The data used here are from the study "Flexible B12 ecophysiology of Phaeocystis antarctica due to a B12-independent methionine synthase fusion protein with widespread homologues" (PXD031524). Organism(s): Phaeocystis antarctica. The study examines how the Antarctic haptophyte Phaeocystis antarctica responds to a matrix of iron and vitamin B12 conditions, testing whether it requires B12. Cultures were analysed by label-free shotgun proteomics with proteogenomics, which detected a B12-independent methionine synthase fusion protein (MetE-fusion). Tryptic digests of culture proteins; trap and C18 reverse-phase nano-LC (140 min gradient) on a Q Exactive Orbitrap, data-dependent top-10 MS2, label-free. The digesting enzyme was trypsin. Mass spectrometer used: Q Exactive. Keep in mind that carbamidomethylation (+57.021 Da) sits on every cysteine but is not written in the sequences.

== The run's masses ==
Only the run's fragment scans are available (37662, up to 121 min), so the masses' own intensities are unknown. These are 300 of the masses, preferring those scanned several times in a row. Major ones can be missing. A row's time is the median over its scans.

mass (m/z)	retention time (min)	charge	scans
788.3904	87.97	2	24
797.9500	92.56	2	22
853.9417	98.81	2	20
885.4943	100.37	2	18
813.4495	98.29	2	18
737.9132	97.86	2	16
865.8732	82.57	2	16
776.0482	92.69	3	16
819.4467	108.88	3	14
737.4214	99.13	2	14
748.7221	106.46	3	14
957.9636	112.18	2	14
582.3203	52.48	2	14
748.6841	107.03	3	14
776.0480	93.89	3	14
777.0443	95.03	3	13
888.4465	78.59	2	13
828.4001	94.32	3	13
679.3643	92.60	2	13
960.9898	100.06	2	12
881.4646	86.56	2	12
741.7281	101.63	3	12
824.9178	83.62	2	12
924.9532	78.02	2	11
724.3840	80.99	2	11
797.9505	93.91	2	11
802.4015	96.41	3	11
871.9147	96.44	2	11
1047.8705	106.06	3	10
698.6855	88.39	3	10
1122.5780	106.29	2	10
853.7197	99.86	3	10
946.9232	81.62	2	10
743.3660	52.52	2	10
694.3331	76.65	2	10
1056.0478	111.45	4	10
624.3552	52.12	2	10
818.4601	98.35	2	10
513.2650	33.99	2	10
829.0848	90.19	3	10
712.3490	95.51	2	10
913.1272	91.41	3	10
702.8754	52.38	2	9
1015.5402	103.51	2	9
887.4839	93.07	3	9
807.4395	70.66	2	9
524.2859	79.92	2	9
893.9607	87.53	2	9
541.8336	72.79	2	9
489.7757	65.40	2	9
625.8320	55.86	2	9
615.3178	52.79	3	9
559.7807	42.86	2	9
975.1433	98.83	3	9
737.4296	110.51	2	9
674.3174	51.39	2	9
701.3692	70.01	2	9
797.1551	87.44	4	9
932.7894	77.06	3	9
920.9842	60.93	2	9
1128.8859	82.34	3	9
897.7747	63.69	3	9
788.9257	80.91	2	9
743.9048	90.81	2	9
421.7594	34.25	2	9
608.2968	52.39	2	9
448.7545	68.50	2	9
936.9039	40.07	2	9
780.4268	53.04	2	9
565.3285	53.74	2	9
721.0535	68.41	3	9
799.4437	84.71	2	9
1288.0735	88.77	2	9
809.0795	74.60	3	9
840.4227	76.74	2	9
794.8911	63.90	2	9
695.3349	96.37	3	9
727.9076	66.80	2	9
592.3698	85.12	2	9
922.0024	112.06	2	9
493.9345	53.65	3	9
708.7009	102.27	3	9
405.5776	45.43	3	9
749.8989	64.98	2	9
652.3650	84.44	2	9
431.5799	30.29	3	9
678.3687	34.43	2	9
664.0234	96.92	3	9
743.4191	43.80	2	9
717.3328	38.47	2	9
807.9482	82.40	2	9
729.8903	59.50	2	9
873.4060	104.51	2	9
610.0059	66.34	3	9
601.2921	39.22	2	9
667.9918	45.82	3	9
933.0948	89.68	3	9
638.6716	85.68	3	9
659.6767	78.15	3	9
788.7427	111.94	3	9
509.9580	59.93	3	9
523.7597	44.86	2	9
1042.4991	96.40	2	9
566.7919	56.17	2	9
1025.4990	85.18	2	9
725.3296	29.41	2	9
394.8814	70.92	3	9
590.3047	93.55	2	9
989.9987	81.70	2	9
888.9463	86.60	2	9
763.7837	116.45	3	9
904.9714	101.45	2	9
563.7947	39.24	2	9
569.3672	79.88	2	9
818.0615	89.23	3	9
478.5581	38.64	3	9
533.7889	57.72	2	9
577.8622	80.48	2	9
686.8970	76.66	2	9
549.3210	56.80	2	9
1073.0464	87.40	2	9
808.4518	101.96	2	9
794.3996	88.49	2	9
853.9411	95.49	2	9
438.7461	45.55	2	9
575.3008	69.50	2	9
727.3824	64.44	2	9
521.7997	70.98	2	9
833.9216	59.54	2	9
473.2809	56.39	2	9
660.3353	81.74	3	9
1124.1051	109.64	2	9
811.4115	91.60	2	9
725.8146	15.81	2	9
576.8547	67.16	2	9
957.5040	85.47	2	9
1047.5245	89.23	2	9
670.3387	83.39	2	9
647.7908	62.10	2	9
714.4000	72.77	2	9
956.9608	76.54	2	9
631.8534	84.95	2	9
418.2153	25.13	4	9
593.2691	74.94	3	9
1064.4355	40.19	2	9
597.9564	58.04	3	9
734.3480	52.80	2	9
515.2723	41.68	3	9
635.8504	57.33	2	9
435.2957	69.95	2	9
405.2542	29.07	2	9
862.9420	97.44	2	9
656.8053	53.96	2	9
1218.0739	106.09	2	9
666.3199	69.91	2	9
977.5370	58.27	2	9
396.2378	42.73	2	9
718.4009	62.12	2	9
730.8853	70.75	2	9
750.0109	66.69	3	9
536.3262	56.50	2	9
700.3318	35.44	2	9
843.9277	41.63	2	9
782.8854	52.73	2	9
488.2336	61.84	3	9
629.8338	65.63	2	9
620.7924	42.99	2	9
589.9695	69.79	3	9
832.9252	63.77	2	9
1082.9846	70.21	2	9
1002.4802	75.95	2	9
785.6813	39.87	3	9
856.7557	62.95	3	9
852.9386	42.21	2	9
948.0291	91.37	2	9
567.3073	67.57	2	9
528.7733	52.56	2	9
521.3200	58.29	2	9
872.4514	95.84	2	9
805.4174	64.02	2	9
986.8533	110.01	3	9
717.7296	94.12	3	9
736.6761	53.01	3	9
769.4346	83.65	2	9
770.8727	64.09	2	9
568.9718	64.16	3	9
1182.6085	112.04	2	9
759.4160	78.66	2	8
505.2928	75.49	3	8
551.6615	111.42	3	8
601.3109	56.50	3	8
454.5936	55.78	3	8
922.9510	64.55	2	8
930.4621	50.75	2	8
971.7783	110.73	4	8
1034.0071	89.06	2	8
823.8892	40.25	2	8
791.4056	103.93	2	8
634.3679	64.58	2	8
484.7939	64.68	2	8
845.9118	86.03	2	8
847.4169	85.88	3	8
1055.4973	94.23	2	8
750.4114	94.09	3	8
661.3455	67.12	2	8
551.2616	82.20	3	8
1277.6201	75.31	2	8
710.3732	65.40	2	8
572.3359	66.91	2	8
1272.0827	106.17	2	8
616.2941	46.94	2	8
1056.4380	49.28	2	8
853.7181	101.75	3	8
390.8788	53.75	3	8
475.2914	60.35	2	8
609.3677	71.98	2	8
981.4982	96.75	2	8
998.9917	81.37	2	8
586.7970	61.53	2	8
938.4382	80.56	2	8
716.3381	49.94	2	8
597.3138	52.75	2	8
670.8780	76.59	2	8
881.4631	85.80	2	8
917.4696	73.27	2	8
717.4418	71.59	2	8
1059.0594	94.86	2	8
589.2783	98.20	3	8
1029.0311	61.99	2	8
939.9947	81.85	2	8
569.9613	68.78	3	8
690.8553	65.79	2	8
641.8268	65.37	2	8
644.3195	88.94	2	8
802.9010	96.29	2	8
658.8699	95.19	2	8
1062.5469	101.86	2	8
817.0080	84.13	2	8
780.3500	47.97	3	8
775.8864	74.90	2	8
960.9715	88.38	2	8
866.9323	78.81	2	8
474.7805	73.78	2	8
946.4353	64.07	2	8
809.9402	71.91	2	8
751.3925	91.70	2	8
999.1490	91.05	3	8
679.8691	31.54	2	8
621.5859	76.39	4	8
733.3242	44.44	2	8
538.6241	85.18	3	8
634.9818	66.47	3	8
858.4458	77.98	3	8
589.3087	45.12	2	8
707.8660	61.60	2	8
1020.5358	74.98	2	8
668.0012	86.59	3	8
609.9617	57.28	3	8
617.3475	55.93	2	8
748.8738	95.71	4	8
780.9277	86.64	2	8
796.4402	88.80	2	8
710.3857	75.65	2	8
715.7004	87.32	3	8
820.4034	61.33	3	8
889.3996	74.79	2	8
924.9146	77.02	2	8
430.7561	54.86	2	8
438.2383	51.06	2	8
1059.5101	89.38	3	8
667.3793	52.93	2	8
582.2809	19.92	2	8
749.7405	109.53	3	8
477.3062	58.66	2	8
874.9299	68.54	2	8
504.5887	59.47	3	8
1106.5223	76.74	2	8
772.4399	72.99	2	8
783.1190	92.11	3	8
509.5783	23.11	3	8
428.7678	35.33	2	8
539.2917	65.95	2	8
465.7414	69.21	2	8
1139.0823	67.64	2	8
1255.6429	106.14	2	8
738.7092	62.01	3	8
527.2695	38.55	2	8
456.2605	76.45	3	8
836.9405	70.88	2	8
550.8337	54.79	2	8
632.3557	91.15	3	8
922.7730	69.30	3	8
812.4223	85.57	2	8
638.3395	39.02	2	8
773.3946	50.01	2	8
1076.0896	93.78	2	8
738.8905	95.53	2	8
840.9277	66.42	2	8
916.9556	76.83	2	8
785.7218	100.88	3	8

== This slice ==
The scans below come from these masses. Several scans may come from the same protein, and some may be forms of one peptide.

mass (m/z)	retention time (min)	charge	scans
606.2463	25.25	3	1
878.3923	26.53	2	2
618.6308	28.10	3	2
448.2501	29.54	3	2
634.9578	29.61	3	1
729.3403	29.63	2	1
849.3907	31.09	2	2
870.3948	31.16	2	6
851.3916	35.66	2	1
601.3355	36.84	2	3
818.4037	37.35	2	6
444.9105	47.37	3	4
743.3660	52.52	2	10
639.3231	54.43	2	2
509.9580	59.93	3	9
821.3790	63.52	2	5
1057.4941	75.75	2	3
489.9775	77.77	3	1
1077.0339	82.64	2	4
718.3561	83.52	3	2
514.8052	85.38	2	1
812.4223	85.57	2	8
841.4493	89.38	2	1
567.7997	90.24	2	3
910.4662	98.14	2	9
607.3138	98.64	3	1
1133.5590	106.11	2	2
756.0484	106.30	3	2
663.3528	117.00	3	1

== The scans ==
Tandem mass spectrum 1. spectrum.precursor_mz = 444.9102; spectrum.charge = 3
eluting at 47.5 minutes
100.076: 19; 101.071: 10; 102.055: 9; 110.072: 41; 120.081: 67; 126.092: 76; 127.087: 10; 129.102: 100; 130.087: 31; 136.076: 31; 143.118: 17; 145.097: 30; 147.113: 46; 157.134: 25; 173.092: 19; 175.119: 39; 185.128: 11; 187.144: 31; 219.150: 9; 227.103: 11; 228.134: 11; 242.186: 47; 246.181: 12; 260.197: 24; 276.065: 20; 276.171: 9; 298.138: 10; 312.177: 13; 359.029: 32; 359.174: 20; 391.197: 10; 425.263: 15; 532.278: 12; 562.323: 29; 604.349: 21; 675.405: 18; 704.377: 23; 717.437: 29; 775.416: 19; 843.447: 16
Peptide: VFKDPEIEDLK - fairly confident, 90%
Source protein: PCI domain-containing protein (PANT1444_LOCUS13796, A0A7S0EX62)
Fragment assignments: 147.113 -> y1, 260.197 -> y2, 843.447 -> y7, 129.102 -> y1-H2O, 130.087 -> y1-NH3, 242.186 -> y2-H2O, 219.150 -> a2, 102.055 -> immonium E, 120.081 -> immonium F

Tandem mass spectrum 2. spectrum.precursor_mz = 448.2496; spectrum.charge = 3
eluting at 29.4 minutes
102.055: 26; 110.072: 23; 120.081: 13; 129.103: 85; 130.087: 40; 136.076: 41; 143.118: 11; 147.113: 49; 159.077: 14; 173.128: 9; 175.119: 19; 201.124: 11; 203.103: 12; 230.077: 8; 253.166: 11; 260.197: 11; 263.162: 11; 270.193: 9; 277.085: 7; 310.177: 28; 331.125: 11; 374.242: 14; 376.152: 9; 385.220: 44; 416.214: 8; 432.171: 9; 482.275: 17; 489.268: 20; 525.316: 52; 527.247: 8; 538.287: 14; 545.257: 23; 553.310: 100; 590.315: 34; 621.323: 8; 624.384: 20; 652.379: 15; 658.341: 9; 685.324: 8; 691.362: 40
Peptide: LRDPAVTTDNLK - confident, 99%
Source protein: Alanine--glyoxylate transaminase (PANT1444_LOCUS4052, A0A7S0E6F2)
Fragment assignments: 147.113 -> y1, 260.197 -> y2, 374.242 -> y3, 489.268 -> y4, 590.315 -> y5, 691.362 -> y6, 270.193 -> b2, 385.220 -> b3, 482.275 -> b4, 553.310 -> b5, 652.379 -> b6, 129.103 -> y1-H2O, 130.087 -> y1-NH3, 253.166 -> b2-NH3, 525.316 -> a5, 624.384 -> a6, 173.128 -> internal VT-CO, 201.124 -> internal VT, 203.103 -> internal TT, 230.077 -> internal DN, 331.125 -> internal TDN, 432.171 -> internal TTDN

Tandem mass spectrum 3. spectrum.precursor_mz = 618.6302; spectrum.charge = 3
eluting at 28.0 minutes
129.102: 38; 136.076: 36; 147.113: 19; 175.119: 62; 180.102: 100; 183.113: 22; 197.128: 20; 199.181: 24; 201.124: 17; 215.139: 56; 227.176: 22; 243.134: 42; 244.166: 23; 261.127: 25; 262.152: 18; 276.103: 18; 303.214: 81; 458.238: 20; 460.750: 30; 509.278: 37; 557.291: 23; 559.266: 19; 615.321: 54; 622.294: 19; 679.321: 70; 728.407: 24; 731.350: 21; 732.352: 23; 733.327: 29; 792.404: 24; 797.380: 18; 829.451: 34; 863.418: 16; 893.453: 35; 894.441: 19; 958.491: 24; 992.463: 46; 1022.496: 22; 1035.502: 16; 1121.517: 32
Peptide: IM[Oxidation]QDTQVETLGGM[Oxidation]DKR - confident, 99%
Source protein: PCI domain-containing protein (PANT1444_LOCUS13796, A0A7S0EX62)
Fragment assignments: 175.119 -> y1, 303.214 -> y2, 622.294 -> y5, 679.321 -> y6, 792.404 -> y7, 893.453 -> y8, 1022.496 -> y9, 797.380 -> y14++, 261.127 -> b2, 733.327 -> b6, 615.321 -> y6-CH4SO, 728.407 -> y7-CH4SO, 829.451 -> y8-CH4SO, 958.491 -> y9-CH4SO, 197.128 -> b2-CH4SO

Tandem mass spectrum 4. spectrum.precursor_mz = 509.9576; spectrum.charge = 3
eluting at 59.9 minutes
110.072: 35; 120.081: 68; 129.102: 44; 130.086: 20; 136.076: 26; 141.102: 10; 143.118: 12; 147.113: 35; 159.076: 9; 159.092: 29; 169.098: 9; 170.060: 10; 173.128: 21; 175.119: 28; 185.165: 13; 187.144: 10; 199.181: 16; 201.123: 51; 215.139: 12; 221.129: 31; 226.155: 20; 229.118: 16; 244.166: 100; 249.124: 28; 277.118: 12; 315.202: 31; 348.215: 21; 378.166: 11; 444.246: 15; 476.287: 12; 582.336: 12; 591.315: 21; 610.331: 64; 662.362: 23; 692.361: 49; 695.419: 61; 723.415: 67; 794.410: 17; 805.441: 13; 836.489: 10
Peptide: IDRPAGIITFEAPK - confident, 99%
Source protein: PCI domain-containing protein (PANT1444_LOCUS13796, A0A7S0EX62)
Fragment assignments: 147.113 -> y1, 244.166 -> y2, 315.202 -> y3, 444.246 -> y4, 591.315 -> y5, 692.361 -> y6, 805.441 -> y7, 229.118 -> b2, 610.331 -> b6, 723.415 -> b7, 129.102 -> y1-H2O, 130.086 -> y1-NH3, 226.155 -> y2-H2O, 201.123 -> a2, 582.336 -> a6, 695.419 -> a7, 141.102 -> internal PA-CO, 169.098 -> internal PA, 187.144 -> internal IT-CO, 215.139 -> internal IT, 221.129 -> internal TF-CO, 249.124 -> internal TF, 277.118 -> internal FE, 378.166 -> internal TFE, 120.081 -> immonium F

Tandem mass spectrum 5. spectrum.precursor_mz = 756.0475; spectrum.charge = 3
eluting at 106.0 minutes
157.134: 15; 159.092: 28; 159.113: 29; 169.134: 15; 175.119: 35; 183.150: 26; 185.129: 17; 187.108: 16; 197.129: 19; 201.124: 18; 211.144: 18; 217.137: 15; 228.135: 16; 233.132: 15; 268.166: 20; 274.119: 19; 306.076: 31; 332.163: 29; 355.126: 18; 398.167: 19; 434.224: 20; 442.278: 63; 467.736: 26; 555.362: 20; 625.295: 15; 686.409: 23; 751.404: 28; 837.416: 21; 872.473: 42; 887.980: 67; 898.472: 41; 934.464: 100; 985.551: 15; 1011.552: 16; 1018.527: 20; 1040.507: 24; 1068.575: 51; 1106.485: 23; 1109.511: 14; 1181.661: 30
Peptide: EAGDFGFDPLGLLPGNEVQYK - tentative, 60%
Source protein: Chlorophyll a-b binding protein, chloroplastic (PANT1444_LOCUS4099, A0A7S0E8X2), if the peptide is right
Fragment assignments: 837.416 -> y7, 934.464 -> y8, 467.736 -> y8++, 1106.485 -> b11, 355.126 -> b4-H2O

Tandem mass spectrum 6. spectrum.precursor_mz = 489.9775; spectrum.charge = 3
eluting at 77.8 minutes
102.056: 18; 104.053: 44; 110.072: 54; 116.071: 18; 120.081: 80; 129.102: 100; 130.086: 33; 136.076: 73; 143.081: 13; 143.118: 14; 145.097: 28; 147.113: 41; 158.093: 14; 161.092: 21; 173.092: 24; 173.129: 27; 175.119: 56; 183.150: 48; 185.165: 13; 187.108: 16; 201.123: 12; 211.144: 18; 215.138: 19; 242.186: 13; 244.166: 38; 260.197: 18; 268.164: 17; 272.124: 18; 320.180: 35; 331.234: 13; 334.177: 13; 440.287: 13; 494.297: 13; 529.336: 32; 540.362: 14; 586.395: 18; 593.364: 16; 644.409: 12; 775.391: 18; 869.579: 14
Peptide: TSTVPLGLLTLKPK - fairly confident, 90%
Source protein: Protein xylosyltransferase (PANT1444_LOCUS19463, A0A7S0NES4)
Fragment assignments: 147.113 -> y1, 244.166 -> y2, 586.395 -> y5, 869.579 -> y8, 540.362 -> y10++, 129.102 -> y1-H2O, 130.086 -> y1-NH3, 272.124 -> b3-H2O, 161.092 -> a2

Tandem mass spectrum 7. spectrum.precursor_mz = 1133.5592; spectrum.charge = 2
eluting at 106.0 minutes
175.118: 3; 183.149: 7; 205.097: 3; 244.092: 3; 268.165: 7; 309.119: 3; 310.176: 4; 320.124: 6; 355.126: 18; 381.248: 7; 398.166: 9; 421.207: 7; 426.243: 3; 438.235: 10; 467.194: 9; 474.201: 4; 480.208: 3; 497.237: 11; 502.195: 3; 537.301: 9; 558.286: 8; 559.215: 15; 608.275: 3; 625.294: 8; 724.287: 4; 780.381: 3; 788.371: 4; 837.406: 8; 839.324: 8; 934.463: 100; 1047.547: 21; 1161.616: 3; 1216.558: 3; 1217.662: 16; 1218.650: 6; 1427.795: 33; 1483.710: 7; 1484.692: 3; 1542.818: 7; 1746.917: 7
Peptide: EAGDFGFDPLGLLPGNEVQYK - confident, 99%
Source protein: Chlorophyll a-b binding protein, chloroplastic (PANT1444_LOCUS4099, A0A7S0E8X2)
Fragment assignments: 310.176 -> y2, 438.235 -> y3, 537.301 -> y4, 780.381 -> y6, 837.406 -> y7, 934.463 -> y8, 1047.547 -> y9, 1217.662 -> y11, 1427.795 -> y13, 1542.818 -> y14, 1746.917 -> y16, 724.287 -> b7, 839.324 -> b8, 421.207 -> y3-NH3, 355.126 -> b4-H2O, 502.195 -> b5-H2O, 559.215 -> b6-H2O, 205.097 -> internal FG, 244.092 -> internal NE, 268.165 -> internal PLG, 320.124 -> internal GDF, 381.248 -> internal PLGL, 398.166 -> internal PGNE, 467.194 -> internal DFGF, 497.237 -> internal PGNEV, 625.294 -> internal PGNEVQ

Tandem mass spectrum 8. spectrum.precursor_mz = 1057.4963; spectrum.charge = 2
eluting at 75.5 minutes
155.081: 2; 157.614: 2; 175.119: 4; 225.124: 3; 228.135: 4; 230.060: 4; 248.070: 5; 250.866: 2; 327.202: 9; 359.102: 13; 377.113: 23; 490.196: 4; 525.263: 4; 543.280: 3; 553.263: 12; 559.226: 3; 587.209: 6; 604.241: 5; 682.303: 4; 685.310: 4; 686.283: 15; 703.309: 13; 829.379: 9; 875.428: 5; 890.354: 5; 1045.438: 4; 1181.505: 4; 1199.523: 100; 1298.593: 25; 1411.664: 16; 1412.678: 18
Peptide: CSELNVIVPGSEFEGGEYK - confident, 99%
Source protein: C-CAP/cofactor C-like domain-containing protein (PANT1444_LOCUS18842, A0A7S0I044)
Fragment assignments: 553.263 -> y5, 682.303 -> y6, 829.379 -> y7, 1199.523 -> y11, 1298.593 -> y12, 1411.664 -> y13, 248.070 -> b2, 377.113 -> b3, 490.196 -> b4, 604.241 -> b5, 703.309 -> b6, 1181.505 -> y11-H2O, 230.060 -> b2-H2O, 359.102 -> b3-H2O, 587.209 -> b5-NH3, 686.283 -> b6-NH3, 155.081 -> internal PG, 228.135 -> internal LN, 327.202 -> internal LNV, 1412.678 -> y13 iso1

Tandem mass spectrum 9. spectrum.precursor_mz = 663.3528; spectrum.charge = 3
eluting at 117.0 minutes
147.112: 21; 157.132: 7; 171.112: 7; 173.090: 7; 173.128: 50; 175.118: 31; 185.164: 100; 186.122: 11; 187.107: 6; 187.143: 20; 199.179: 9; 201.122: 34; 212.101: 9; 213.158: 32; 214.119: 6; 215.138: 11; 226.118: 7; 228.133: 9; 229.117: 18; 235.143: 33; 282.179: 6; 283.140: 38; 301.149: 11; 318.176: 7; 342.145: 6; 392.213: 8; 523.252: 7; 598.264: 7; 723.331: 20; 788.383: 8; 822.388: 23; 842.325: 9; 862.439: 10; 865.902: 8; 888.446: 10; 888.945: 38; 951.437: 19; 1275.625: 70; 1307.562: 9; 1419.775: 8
Peptide: LVSIDGKPNIEVEAMGSTK - confident, 99%
Source protein: Uncharacterized protein (PANT1444_LOCUS8548, A0A7S0EII7)
Fragment assignments: 147.112 -> y1, 392.213 -> y4, 523.252 -> y5, 723.331 -> y7, 822.388 -> y8, 951.437 -> y9, 1275.625 -> y12, 788.383 -> y15++, 888.446 -> y17++, 213.158 -> b2, 282.179 -> b3-H2O, 862.439 -> b17-NH3++, 185.164 -> a2, 173.128 -> internal SI-CO, 186.122 -> internal GK, 187.107 -> internal VS, 201.122 -> internal SI, 212.101 -> internal PN, 228.133 -> internal NI, 229.117 -> internal ID, 301.149 -> internal DGK

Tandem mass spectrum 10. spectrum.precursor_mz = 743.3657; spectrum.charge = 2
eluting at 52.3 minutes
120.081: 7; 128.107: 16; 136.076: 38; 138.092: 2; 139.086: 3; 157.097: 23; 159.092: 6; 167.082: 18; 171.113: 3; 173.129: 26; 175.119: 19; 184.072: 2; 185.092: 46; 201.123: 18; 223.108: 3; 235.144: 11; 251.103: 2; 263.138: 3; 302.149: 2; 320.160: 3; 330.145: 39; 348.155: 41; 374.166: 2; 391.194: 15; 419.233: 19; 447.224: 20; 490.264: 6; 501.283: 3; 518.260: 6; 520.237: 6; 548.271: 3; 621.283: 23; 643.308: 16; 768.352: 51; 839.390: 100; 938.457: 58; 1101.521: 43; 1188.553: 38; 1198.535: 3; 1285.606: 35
Peptide: VTPSYVAFTESER - confident, 99%
Source protein: Uncharacterized protein (PANT1444_LOCUS8548, A0A7S0EII7)
Fragment assignments: 175.119 -> y1, 391.194 -> y3, 520.237 -> y4, 621.283 -> y5, 768.352 -> y6, 839.390 -> y7, 938.457 -> y8, 1101.521 -> y9, 1188.553 -> y10, 1285.606 -> y11, 643.308 -> y11++, 201.123 -> b2, 548.271 -> b5, 374.166 -> y3-NH3, 173.129 -> a2, 157.097 -> internal PS-CO, 167.082 -> internal PS-H2O, 171.113 -> internal VA, 185.092 -> internal PS, 223.108 -> internal SY-CO, 235.144 -> internal YV-CO, 251.103 -> internal SY, 263.138 -> internal YV, 302.149 -> internal AFT-H2O, 320.160 -> internal AFT, 330.145 -> internal PSY-H2O, 348.155 -> internal PSY, 447.224 -> internal PSYV, 518.260 -> internal PSYVA, 120.081 -> immonium F, 136.076 -> immonium Y

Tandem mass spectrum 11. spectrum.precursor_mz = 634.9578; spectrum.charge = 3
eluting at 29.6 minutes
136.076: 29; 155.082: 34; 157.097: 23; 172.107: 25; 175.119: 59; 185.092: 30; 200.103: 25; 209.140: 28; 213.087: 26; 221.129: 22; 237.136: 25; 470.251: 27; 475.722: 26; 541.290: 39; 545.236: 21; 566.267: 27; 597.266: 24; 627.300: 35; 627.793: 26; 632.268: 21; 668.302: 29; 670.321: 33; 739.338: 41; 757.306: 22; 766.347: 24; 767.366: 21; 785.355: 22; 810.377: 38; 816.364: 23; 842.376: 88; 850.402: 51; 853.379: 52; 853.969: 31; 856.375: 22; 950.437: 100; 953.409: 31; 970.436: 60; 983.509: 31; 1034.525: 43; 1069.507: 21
Peptide: QATFDSPSVQGDEAASHR - confident, 99%
Source protein: PCI domain-containing protein (PANT1444_LOCUS13796, A0A7S0EX62)
Fragment assignments: 175.119 -> y1, 470.251 -> y4, 541.290 -> y5, 670.321 -> y6, 785.355 -> y7, 842.376 -> y8, 970.436 -> y9, 1069.507 -> y10, 627.300 -> y12++, 200.103 -> b2, 953.409 -> y9-NH3, 545.236 -> b5-H2O, 632.268 -> b6-H2O, 816.364 -> b8-H2O, 856.375 -> b17-NH3++, 172.107 -> a2, 157.097 -> internal SP-CO, 185.092 -> internal SP

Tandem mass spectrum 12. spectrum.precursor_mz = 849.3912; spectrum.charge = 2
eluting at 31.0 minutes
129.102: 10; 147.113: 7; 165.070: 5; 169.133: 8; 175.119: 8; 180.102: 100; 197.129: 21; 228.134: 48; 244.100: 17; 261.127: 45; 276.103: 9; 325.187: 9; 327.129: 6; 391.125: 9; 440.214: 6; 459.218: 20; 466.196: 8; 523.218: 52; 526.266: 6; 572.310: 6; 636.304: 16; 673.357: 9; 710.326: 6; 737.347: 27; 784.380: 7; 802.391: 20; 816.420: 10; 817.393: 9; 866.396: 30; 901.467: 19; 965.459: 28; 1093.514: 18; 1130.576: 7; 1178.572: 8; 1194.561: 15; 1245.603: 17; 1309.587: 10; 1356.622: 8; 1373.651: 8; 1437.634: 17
Compared with scan 3, the neutral mass is about 156.10 Da lighter. Recurring here: scan 3's b2. Moved by the same mass: scan 3's y2 to 147.113 (y1 here), y5 to 466.196 (y4 here), y6 to 523.218 (y5 here), y7 to 636.304 (y6 here), y8 to 737.347 (y7 here).
Peptide: IM[Oxidation]QDTQVETLGGM[Oxidation]DK - confident, 99%
Source protein: PCI domain-containing protein (PANT1444_LOCUS13796, A0A7S0EX62)
Fragment assignments: 147.113 -> y1, 466.196 -> y4, 523.218 -> y5, 636.304 -> y6, 737.347 -> y7, 866.396 -> y8, 965.459 -> y9, 1093.514 -> y10, 1194.561 -> y11, 1309.587 -> y12, 1437.634 -> y13, 261.127 -> b2, 129.102 -> y1-H2O, 459.218 -> y5-CH4SO, 802.391 -> y8-CH4SO, 901.467 -> y9-CH4SO, 1245.603 -> y12-CH4SO, 1373.651 -> y13-CH4SO, 710.326 -> y13-H2O++, 197.129 -> b2-CH4SO, 325.187 -> b3-CH4SO, 440.214 -> b4-CH4SO, 817.393 -> p-CH4SO++, 228.134 -> internal QV, 276.103 -> internal M[Oxidation]Q, 391.125 -> internal M[Oxidation]QD

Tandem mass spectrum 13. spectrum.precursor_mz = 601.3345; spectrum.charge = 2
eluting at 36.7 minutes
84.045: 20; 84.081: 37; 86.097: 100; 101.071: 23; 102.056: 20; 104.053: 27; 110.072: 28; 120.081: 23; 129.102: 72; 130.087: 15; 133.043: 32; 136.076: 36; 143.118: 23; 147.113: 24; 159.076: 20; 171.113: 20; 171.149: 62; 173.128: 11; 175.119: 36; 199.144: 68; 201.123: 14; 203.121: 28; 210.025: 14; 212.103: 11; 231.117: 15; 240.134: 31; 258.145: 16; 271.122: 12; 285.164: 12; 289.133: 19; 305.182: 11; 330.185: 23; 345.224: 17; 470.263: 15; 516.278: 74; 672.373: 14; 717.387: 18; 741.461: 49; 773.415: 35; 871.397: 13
Peptide: SLELRLDEAR - tentative, 50%; or TVEIGNREKR - doubtful, 5%
The evidence is split between these peptides.
Source protein: Uncharacterized protein (PANT1444_LOCUS1457, A0A7S0DZA5), if the peptide is right
Fragment assignments, taking the likeliest candidate: 175.119 -> y1, 201.123 -> b2, 173.128 -> a2, 84.045 -> immonium E-H2O, 86.097 -> immonium L/I, 102.056 -> immonium E

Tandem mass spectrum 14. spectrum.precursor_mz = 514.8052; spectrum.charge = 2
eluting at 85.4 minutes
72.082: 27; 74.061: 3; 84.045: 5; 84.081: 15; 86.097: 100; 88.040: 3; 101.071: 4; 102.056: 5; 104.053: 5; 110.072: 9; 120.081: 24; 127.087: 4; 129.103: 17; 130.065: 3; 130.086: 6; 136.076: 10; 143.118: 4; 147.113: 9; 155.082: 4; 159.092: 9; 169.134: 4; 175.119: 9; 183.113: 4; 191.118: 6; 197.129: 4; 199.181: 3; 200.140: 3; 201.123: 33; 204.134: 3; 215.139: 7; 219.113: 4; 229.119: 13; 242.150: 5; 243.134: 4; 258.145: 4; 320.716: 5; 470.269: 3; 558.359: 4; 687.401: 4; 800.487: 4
Peptide: DLLEGLLQK - confident, 98%
Source protein: Protein kinase domain-containing protein (PANT1444_LOCUS9391, A0A7S0HKF6)
Fragment assignments: 147.113 -> y1, 558.359 -> y5, 687.401 -> y6, 800.487 -> y7, 229.119 -> b2, 129.103 -> y1-H2O, 130.086 -> y1-NH3, 258.145 -> y2-NH3, 88.040 -> a1, 201.123 -> a2, 215.139 -> internal LE-CO, 242.150 -> internal LQ, 243.134 -> internal LE, 84.045 -> immonium E-H2O, 84.081 -> immonium K-NH3, 86.097 -> immonium L/I, 101.071 -> immonium Q, 102.056 -> immonium E

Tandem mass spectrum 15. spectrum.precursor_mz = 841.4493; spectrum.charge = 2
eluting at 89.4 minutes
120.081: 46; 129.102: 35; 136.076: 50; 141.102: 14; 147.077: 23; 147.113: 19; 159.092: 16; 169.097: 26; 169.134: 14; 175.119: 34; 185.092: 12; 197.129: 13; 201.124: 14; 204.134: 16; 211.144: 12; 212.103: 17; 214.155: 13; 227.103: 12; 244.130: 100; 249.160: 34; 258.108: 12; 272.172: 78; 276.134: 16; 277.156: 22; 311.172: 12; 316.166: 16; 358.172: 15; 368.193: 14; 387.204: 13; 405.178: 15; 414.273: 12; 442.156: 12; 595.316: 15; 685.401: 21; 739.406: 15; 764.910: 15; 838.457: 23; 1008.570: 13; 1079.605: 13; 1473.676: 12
Peptide: ASEPAFAAVVGTTLYGK - fairly confident, 90%
Source protein: Sugar phosphate transporter domain-containing protein (PANT1444_LOCUS14449, A0A7S0HSB8)
Fragment assignments: 147.113 -> y1, 204.134 -> y2, 739.406 -> y7, 838.457 -> y8, 1008.570 -> y10, 1079.605 -> y11, 129.102 -> y1-H2O, 316.166 -> internal PAF, 387.204 -> internal PAFA, 120.081 -> immonium F, 136.076 -> immonium Y

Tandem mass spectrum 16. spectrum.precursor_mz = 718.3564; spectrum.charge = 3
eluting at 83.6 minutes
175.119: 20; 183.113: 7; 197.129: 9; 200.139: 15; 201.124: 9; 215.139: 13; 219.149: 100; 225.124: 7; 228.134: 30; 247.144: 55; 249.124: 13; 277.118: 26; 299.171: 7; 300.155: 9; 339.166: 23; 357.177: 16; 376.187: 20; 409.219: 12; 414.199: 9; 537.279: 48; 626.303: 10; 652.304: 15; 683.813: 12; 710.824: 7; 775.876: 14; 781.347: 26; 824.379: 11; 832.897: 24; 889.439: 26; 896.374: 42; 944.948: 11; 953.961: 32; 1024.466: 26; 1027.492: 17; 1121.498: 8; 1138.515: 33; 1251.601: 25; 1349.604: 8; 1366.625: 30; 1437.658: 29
Peptide: VFELNLADLNKDEDQAYR - confident, 99%
Source protein: Small ribosomal subunit protein eS1 (PANT1444_LOCUS15629, A0A7S0HQA3)
Fragment assignments: 175.119 -> y1, 409.219 -> y3, 537.279 -> y4, 652.304 -> y5, 781.347 -> y6, 896.374 -> y7, 1024.466 -> y8, 1138.515 -> y9, 1251.601 -> y10, 626.303 -> y10++, 1366.625 -> y11, 683.813 -> y11++, 1437.658 -> y12, 775.876 -> y13++, 832.897 -> y14++, 889.439 -> y15++, 953.961 -> y16++, 1027.492 -> y17++, 247.144 -> b2, 376.187 -> b3, 1349.604 -> y11-NH3, 710.824 -> y12-NH3++, 824.379 -> y14-NH3++, 944.948 -> y16-H2O++, 219.149 -> a2, 200.139 -> internal LN-CO, 228.134 -> internal LN, 249.124 -> internal FE-CO, 277.118 -> internal FE, 299.171 -> internal NLA, 300.155 -> internal LAD, 339.166 -> internal ELN-H2O, 357.177 -> internal ELN, 414.199 -> internal NLAD

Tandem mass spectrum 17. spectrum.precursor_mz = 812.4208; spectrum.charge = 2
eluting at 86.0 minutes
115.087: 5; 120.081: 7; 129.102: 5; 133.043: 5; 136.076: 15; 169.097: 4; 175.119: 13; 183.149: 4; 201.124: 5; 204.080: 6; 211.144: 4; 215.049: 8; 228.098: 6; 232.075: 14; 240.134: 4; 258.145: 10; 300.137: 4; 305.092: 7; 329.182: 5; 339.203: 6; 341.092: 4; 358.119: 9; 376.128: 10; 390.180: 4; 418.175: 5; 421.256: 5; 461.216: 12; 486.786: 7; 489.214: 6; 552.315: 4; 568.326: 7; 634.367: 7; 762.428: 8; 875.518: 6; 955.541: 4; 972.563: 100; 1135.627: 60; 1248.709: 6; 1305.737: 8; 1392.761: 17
Peptide: ACSGIYPLQNVFVR - confident, 99%
Source protein: Small ribosomal subunit protein eS1 (PANT1444_LOCUS15629, A0A7S0HQA3)
Fragment assignments: 175.119 -> y1, 421.256 -> y3, 634.367 -> y5, 762.428 -> y6, 875.518 -> y7, 972.563 -> y8, 486.786 -> y8++, 1135.627 -> y9, 1248.709 -> y10, 1305.737 -> y11, 1392.761 -> y12, 232.075 -> b2, 376.128 -> b4, 489.214 -> b5, 955.541 -> y8-NH3, 358.119 -> b4-H2O, 204.080 -> a2, 461.216 -> a5, 183.149 -> internal PL-CO, 211.144 -> internal PL, 240.134 -> internal SGI-H2O, 258.145 -> internal SGI, 305.092 -> internal CSG, 339.203 -> internal PLQ, 418.175 -> internal CSGI, 552.315 -> internal PLQNV, 120.081 -> immonium F, 133.043 -> immonium C(cam), 136.076 -> immonium Y

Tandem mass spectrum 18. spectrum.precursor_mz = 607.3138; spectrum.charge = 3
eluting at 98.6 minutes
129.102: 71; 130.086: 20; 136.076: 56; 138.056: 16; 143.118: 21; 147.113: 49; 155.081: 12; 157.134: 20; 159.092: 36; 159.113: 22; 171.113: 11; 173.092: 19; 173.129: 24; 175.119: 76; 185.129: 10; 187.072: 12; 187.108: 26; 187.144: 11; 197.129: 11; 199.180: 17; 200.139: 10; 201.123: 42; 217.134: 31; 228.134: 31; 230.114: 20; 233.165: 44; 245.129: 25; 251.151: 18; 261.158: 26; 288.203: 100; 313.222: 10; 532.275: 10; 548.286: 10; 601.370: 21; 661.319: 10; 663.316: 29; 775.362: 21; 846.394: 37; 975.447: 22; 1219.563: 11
Peptide: LFLGGLPFEANEEDIR - confident, 99%
Source protein: RRM domain-containing protein (PANT1444_LOCUS16000, A0A7S0F5R5)
Fragment assignments: 175.119 -> y1, 288.203 -> y2, 532.275 -> y4, 661.319 -> y5, 775.362 -> y6, 846.394 -> y7, 975.447 -> y8, 1219.563 -> y10, 261.158 -> b2, 601.370 -> b6, 233.165 -> a2, 228.134 -> internal LGG

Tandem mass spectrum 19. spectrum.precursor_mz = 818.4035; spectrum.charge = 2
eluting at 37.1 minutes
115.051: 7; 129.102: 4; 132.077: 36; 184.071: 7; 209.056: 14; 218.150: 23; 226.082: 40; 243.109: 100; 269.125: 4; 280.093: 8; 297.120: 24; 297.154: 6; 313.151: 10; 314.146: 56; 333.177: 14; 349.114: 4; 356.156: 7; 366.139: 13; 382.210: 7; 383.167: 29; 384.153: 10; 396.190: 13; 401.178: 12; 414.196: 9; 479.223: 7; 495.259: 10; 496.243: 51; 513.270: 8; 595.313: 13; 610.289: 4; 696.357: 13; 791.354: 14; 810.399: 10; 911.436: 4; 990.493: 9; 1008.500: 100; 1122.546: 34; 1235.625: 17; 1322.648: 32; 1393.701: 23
Peptide: NQASLNPTNTVYDAK - confident, 99%
Source protein: Uncharacterized protein (PANT1444_LOCUS8548, A0A7S0EII7)
Fragment assignments: 218.150 -> y2, 333.177 -> y3, 496.243 -> y4, 595.313 -> y5, 696.357 -> y6, 810.399 -> y7, 1008.500 -> y9, 1122.546 -> y10, 1235.625 -> y11, 1322.648 -> y12, 1393.701 -> y13, 243.109 -> b2, 314.146 -> b3, 401.178 -> b4, 129.102 -> y1-H2O, 990.493 -> y9-H2O, 226.082 -> b2-NH3, 297.120 -> b3-NH3, 383.167 -> b4-H2O, 384.153 -> b4-NH3, 610.289 -> b6-H2O, 313.151 -> internal NPT, 414.196 -> internal PTNT, 513.270 -> internal PTNTV

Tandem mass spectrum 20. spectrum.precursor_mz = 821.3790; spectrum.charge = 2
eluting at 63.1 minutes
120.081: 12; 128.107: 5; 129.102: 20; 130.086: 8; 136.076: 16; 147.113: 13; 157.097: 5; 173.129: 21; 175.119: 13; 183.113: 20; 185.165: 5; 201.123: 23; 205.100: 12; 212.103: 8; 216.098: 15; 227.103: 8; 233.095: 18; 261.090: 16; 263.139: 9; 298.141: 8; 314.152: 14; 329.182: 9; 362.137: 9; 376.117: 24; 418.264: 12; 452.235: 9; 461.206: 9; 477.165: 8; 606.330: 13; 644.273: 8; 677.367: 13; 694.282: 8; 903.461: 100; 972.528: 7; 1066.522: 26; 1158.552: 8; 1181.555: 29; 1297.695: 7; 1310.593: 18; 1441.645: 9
Peptide: VTMEDYPEAGMSALK - confident, 99%
Source protein: Uncharacterized protein (PANT1444_LOCUS21128, A0A7S0I5H1)
Fragment assignments: 147.113 -> y1, 418.264 -> y4, 606.330 -> y6, 677.367 -> y7, 903.461 -> y9, 452.235 -> y9++, 1066.522 -> y10, 1181.555 -> y11, 1310.593 -> y12, 1441.645 -> y13, 201.123 -> b2, 461.206 -> b4, 129.102 -> y1-H2O, 130.086 -> y1-NH3, 183.113 -> b2-H2O, 314.152 -> b3-H2O, 173.129 -> a2, 205.100 -> internal TM-CO, 227.103 -> internal PE, 233.095 -> internal TM, 261.090 -> internal ME, 298.141 -> internal PEA, 362.137 -> internal TME, 376.117 -> internal MED, 477.165 -> internal TMED, 136.076 -> immonium Y

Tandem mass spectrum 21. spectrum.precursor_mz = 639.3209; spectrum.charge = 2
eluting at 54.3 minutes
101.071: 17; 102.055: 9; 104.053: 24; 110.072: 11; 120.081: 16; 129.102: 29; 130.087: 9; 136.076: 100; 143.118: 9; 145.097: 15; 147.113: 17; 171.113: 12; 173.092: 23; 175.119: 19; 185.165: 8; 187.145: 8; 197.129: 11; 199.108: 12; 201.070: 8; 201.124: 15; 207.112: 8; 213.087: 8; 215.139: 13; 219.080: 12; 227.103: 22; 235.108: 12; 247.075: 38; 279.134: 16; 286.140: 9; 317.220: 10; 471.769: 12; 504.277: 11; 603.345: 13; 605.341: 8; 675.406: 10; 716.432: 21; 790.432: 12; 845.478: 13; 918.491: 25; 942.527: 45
Peptide: MDLGADATSVGLK - fairly confident, 90%
Source protein: PCI domain-containing protein (PANT1444_LOCUS13796, A0A7S0EX62)
Fragment assignments: 147.113 -> y1, 317.220 -> y3, 675.406 -> y7, 790.432 -> y8, 918.491 -> y10, 247.075 -> b2, 129.102 -> y1-H2O, 130.087 -> y1-NH3, 219.080 -> a2, 286.140 -> internal DLG, 104.053 -> immonium M

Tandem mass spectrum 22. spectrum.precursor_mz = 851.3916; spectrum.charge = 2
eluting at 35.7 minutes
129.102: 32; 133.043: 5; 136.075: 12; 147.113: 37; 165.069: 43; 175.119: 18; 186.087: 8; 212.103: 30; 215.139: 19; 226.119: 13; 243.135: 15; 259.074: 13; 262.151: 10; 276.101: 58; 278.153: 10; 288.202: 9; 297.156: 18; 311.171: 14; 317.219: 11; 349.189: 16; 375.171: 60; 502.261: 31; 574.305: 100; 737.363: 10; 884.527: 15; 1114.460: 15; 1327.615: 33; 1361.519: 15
Peptide: M[Oxidation]QVGQYQNYPQAMK - confident, 99%
Source protein: Mitochondrial carrier protein (PANT1444_LOCUS21626, A0A7S0I611)
Fragment assignments: 147.113 -> y1, 278.153 -> y2, 349.189 -> y3, 574.305 -> y5, 737.363 -> y6, 1327.615 -> y11, 276.101 -> b2, 375.171 -> b3, 129.102 -> y1-H2O, 212.103 -> b2-CH4SO, 259.074 -> b2-NH3, 311.171 -> b3-CH4SO, 186.087 -> internal GQ, 226.119 -> internal PQ, 297.156 -> internal PQA, 136.075 -> immonium Y

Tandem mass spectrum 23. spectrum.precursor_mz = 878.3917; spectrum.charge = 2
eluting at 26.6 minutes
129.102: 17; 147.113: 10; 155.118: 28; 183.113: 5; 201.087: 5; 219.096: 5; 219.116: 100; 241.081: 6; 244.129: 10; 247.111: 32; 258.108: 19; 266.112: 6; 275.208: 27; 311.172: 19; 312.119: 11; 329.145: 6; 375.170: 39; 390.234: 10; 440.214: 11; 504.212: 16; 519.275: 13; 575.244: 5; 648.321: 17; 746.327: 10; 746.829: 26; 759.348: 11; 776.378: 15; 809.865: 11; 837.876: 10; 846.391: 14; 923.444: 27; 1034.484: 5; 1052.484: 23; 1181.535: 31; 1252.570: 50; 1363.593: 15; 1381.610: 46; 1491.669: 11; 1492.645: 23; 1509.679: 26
Peptide: M[Oxidation]VQEAEEFQEEDKK - confident, 99%
Source protein: Uncharacterized protein (PANT1444_LOCUS8548, A0A7S0EII7)
Fragment assignments: 147.113 -> y1, 275.208 -> y2, 390.234 -> y3, 519.275 -> y4, 648.321 -> y5, 776.378 -> y6, 923.444 -> y7, 1052.484 -> y8, 1181.535 -> y9, 1252.570 -> y10, 1381.610 -> y11, 1509.679 -> y12, 247.111 -> b2, 375.170 -> b3, 504.212 -> b4, 575.244 -> b5, 129.102 -> y1-H2O, 759.348 -> y6-NH3, 1034.484 -> y8-H2O, 1363.593 -> y11-H2O, 1491.669 -> y12-H2O, 1492.645 -> y12-NH3, 746.327 -> y12-H2O++, 746.829 -> y12-NH3++, 183.113 -> b2-CH4SO, 311.172 -> b3-CH4SO, 440.214 -> b4-CH4SO, 219.116 -> a2, 846.391 -> p-CH4SO++, 201.087 -> internal EA, 244.129 -> internal DK, 258.108 -> internal QE, 329.145 -> internal QEA

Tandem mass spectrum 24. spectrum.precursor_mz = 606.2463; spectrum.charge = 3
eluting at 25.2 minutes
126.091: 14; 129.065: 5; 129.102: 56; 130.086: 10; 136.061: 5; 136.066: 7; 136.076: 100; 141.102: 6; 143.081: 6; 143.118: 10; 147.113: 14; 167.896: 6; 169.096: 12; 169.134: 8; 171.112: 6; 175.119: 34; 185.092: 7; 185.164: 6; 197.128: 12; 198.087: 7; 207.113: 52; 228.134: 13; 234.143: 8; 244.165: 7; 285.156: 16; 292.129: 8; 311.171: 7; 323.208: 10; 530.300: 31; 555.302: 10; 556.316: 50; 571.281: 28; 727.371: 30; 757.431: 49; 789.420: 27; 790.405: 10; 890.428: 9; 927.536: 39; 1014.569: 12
Peptide: none found

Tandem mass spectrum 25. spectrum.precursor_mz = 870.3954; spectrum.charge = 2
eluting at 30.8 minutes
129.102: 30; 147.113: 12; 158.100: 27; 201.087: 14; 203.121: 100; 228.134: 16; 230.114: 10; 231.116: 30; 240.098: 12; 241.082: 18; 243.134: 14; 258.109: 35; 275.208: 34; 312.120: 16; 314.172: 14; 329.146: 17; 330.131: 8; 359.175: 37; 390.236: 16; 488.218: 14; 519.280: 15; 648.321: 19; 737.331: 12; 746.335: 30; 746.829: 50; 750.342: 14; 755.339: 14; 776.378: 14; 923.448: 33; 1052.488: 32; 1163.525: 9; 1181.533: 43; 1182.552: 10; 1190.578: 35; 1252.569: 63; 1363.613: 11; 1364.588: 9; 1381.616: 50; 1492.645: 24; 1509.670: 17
Relative to scan 23, the neutral mass is about 15.99 Da lighter. Shared peaks include scan 23's y5, y6, y7, y8, y9, y10, y11 and y12. Shifted by that mass: that scan's b2 to 231.116, b3 to 359.175, b4 to 488.218.
Peptide: MVQEAEEFQEEDKK - confident, 99%
Source protein: Uncharacterized protein (PANT1444_LOCUS8548, A0A7S0EII7)
Fragment assignments: 147.113 -> y1, 275.208 -> y2, 390.236 -> y3, 519.280 -> y4, 648.321 -> y5, 776.378 -> y6, 923.448 -> y7, 1052.488 -> y8, 1181.533 -> y9, 1252.569 -> y10, 1381.616 -> y11, 1509.670 -> y12, 755.339 -> y12++, 231.116 -> b2, 359.175 -> b3, 488.218 -> b4, 129.102 -> y1-H2O, 1163.525 -> y9-H2O, 1363.613 -> y11-H2O, 1364.588 -> y11-NH3, 1492.645 -> y12-NH3, 746.335 -> y12-H2O++, 746.829 -> y12-NH3++, 203.121 -> a2, 201.087 -> internal EA, 228.134 -> internal VQ, 230.114 -> internal QE-CO, 240.098 -> internal QE-H2O, 258.109 -> internal QE, 312.120 -> internal EAE-H2O, 329.146 -> internal QEA, 330.131 -> internal EAE

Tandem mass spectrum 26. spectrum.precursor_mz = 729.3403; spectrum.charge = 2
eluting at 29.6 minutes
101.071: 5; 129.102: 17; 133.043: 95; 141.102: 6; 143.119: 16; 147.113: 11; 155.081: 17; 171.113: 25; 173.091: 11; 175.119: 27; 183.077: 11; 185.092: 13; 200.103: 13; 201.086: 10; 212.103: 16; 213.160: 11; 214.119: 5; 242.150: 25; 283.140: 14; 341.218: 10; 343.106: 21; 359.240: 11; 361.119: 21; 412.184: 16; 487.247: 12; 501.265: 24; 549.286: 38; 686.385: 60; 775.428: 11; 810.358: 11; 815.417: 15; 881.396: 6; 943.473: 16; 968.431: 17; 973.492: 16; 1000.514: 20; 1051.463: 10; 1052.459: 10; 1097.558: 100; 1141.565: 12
Peptide: EACPGGAEPTEALR - confident, 99%
Source protein: Glutaredoxin domain-containing protein (PANT1444_LOCUS4217, A0A7S0E6T8)
Fragment assignments: 175.119 -> y1, 359.240 -> y3, 686.385 -> y6, 815.417 -> y7, 943.473 -> y9, 1000.514 -> y10, 1097.558 -> y11, 549.286 -> y11++, 201.086 -> b2, 361.119 -> b3, 183.077 -> b2-H2O, 343.106 -> b3-H2O, 173.091 -> a2, 155.081 -> internal PG, 212.103 -> internal PGG, 283.140 -> internal PGGA, 412.184 -> internal PGGAE, 133.043 -> immonium C(cam)

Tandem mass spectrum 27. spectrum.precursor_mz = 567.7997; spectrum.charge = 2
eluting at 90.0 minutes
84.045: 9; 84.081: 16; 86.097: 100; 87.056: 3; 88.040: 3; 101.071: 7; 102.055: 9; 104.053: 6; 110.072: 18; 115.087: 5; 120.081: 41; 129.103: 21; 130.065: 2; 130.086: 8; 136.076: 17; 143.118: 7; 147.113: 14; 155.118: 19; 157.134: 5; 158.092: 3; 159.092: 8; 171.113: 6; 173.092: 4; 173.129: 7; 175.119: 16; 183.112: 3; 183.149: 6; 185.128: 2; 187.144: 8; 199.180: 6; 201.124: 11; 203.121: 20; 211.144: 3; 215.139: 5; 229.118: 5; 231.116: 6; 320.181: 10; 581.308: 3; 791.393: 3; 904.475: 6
Peptide: VMLDIGDMLK - fairly confident, 90%
Source protein: Alanine--glyoxylate transaminase (PANT1444_LOCUS4052, A0A7S0E6F2)
Fragment assignments: 147.113 -> y1, 791.393 -> y7, 904.475 -> y8, 231.116 -> b2, 129.103 -> y1-H2O, 130.086 -> y1-NH3, 203.121 -> a2, 84.081 -> immonium K-NH3, 86.097 -> immonium L/I, 88.040 -> immonium D, 104.053 -> immonium M

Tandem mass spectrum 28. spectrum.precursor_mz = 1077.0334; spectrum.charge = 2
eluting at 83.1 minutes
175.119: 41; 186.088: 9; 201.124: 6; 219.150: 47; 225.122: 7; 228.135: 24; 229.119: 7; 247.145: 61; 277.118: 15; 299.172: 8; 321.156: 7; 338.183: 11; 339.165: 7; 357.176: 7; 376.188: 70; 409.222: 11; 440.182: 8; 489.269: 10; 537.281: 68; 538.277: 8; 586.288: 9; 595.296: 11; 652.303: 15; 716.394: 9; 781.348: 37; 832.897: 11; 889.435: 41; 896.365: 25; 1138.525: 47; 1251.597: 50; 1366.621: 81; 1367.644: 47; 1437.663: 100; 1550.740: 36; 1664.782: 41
Same neutral mass as scan 16, at another charge. The peaks in common include scan 16's y6, y7, y9, y10, y11, y12, y14++ and y15++.
Peptide: VFELNLADLNKDEDQAYR - confident, 99%
Source protein: Small ribosomal subunit protein eS1 (PANT1444_LOCUS15629, A0A7S0HQA3)
Fragment assignments: 175.119 -> y1, 338.183 -> y2, 409.222 -> y3, 537.281 -> y4, 652.303 -> y5, 781.348 -> y6, 896.365 -> y7, 1138.525 -> y9, 1251.597 -> y10, 1366.621 -> y11, 1437.663 -> y12, 1550.740 -> y13, 1664.782 -> y14, 832.897 -> y14++, 889.435 -> y15++, 247.145 -> b2, 376.188 -> b3, 489.269 -> b4, 716.394 -> b6, 321.156 -> y2-NH3, 586.288 -> b5-NH3, 219.150 -> a2, 201.124 -> internal DL-CO, 228.135 -> internal LN, 229.119 -> internal DL, 277.118 -> internal FE, 299.172 -> internal NLA, 339.165 -> internal ELN-H2O, 357.176 -> internal ELN

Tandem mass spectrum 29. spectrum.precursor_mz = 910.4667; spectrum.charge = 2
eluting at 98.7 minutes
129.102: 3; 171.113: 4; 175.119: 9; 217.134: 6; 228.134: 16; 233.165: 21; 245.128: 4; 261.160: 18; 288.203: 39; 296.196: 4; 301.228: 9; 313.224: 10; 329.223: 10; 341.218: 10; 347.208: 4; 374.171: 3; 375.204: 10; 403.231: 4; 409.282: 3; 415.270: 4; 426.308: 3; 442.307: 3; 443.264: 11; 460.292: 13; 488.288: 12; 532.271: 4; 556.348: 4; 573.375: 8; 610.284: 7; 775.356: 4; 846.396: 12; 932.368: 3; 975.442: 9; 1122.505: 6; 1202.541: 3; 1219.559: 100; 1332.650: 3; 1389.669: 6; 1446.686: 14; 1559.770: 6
Same neutral mass as scan 18, in a different charge state and at about the same time. Shared peaks include that scan's b2, y1, y2, y4, y6, y7, y8 and y10.
Peptide: LFLGGLPFEANEEDIR - confident, 99%
Source protein: RRM domain-containing protein (PANT1444_LOCUS16000, A0A7S0F5R5)
Fragment assignments: 175.119 -> y1, 288.203 -> y2, 403.231 -> y3, 532.271 -> y4, 775.356 -> y6, 846.396 -> y7, 975.442 -> y8, 1122.505 -> y9, 1219.559 -> y10, 610.284 -> y10++, 1332.650 -> y11, 1389.669 -> y12, 1446.686 -> y13, 1559.770 -> y14, 261.160 -> b2, 488.288 -> b5, 1202.541 -> y10-NH3, 233.165 -> a2, 460.292 -> a5, 171.113 -> internal LG, 217.134 -> internal PF-CO, 228.134 -> internal LGG, 245.128 -> internal PF, 341.218 -> internal LGGL, 374.171 -> internal PFE, 375.204 -> internal FLGG

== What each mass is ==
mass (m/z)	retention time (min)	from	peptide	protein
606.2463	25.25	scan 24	not assigned	-
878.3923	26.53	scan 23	M[Oxidation]VQEAEEFQEEDKK	Uncharacterized protein (A0A7S0EII7)
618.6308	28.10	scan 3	IM[Oxidation]QDTQVETLGGM[Oxidation]DKR	PCI domain-containing protein (A0A7S0EX62)
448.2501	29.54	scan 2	LRDPAVTTDNLK	Alanine--glyoxylate transaminase (A0A7S0E6F2)
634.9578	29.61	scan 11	QATFDSPSVQGDEAASHR	PCI domain-containing protein (A0A7S0EX62)
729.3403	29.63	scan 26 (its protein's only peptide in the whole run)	EACPGGAEPTEALR	Glutaredoxin domain-containing protein (A0A7S0E6T8) (rests on one peptide)
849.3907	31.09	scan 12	IM[Oxidation]QDTQVETLGGM[Oxidation]DK	PCI domain-containing protein (A0A7S0EX62)
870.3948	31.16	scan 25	MVQEAEEFQEEDKK	Uncharacterized protein (A0A7S0EII7)
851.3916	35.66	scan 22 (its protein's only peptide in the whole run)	M[Oxidation]QVGQYQNYPQAMK	Mitochondrial carrier protein (A0A7S0I611) (rests on one peptide)
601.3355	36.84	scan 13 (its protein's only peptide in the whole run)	SLELRLDEAR (uncertain)	Uncharacterized protein (A0A7S0DZA5), if the peptide is right (rests on one peptide)
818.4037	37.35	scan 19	NQASLNPTNTVYDAK	Uncharacterized protein (A0A7S0EII7)
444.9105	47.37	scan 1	VFKDPEIEDLK	PCI domain-containing protein (A0A7S0EX62)
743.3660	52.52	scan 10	VTPSYVAFTESER	Uncharacterized protein (A0A7S0EII7)
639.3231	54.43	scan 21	MDLGADATSVGLK	PCI domain-containing protein (A0A7S0EX62)
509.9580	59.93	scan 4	IDRPAGIITFEAPK	PCI domain-containing protein (A0A7S0EX62)
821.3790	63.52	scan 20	VTMEDYPEAGMSALK	Uncharacterized protein (A0A7S0I5H1)
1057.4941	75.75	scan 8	CSELNVIVPGSEFEGGEYK	C-CAP/cofactor C-like domain-containing protein (A0A7S0I044)
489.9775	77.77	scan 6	TSTVPLGLLTLKPK	Protein xylosyltransferase (A0A7S0NES4)
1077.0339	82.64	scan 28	VFELNLADLNKDEDQAYR	Small ribosomal subunit protein eS1 (A0A7S0HQA3)
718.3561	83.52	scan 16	VFELNLADLNKDEDQAYR	Small ribosomal subunit protein eS1 (A0A7S0HQA3)
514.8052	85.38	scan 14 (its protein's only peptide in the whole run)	DLLEGLLQK	Protein kinase domain-containing protein (A0A7S0HKF6) (rests on one peptide)
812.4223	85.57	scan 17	ACSGIYPLQNVFVR	Small ribosomal subunit protein eS1 (A0A7S0HQA3)
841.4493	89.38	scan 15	ASEPAFAAVVGTTLYGK	Sugar phosphate transporter domain-containing protein (A0A7S0HSB8)
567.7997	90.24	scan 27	VMLDIGDMLK	Alanine--glyoxylate transaminase (A0A7S0E6F2)
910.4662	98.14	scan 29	LFLGGLPFEANEEDIR	RRM domain-containing protein (A0A7S0F5R5)
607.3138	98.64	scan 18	LFLGGLPFEANEEDIR	RRM domain-containing protein (A0A7S0F5R5)
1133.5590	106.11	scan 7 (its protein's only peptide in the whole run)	EAGDFGFDPLGLLPGNEVQYK	Chlorophyll a-b binding protein, chloroplastic (A0A7S0E8X2) (rests on one peptide)
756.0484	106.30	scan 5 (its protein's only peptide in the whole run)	EAGDFGFDPLGLLPGNEVQYK (uncertain)	Chlorophyll a-b binding protein, chloroplastic (A0A7S0E8X2), if the peptide is right (rests on one peptide)
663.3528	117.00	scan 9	LVSIDGKPNIEVEAMGSTK	Uncharacterized protein (A0A7S0EII7)

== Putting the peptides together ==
- Scans 1, 3, 4, 11, 12 and 21: 6 peptides of PCI domain-containing protein (PANT1444_LOCUS13796, A0A7S0EX62). These scans cover residues 24-36, 190-205, 238-248, 273-290 and 423-436 of its 473 residues.
- Scans 2 and 27: 2 peptides of Alanine--glyoxylate transaminase (PANT1444_LOCUS4052, A0A7S0E6F2). These scans cover residues 84-93 and 407-418 of its 436 residues.
- Scans 9, 10, 19, 23 and 25: 4 peptides of Uncharacterized protein (PANT1444_LOCUS8548, A0A7S0EII7). These scans cover residues 78-90, 98-112, 135-153 and 558-571 of its 678 residues.
- Scans 16, 17 and 28: 2 peptides of Small ribosomal subunit protein eS1 (PANT1444_LOCUS15629, A0A7S0HQA3). These scans cover residues 65-82 and 200-213 of its 259 residues.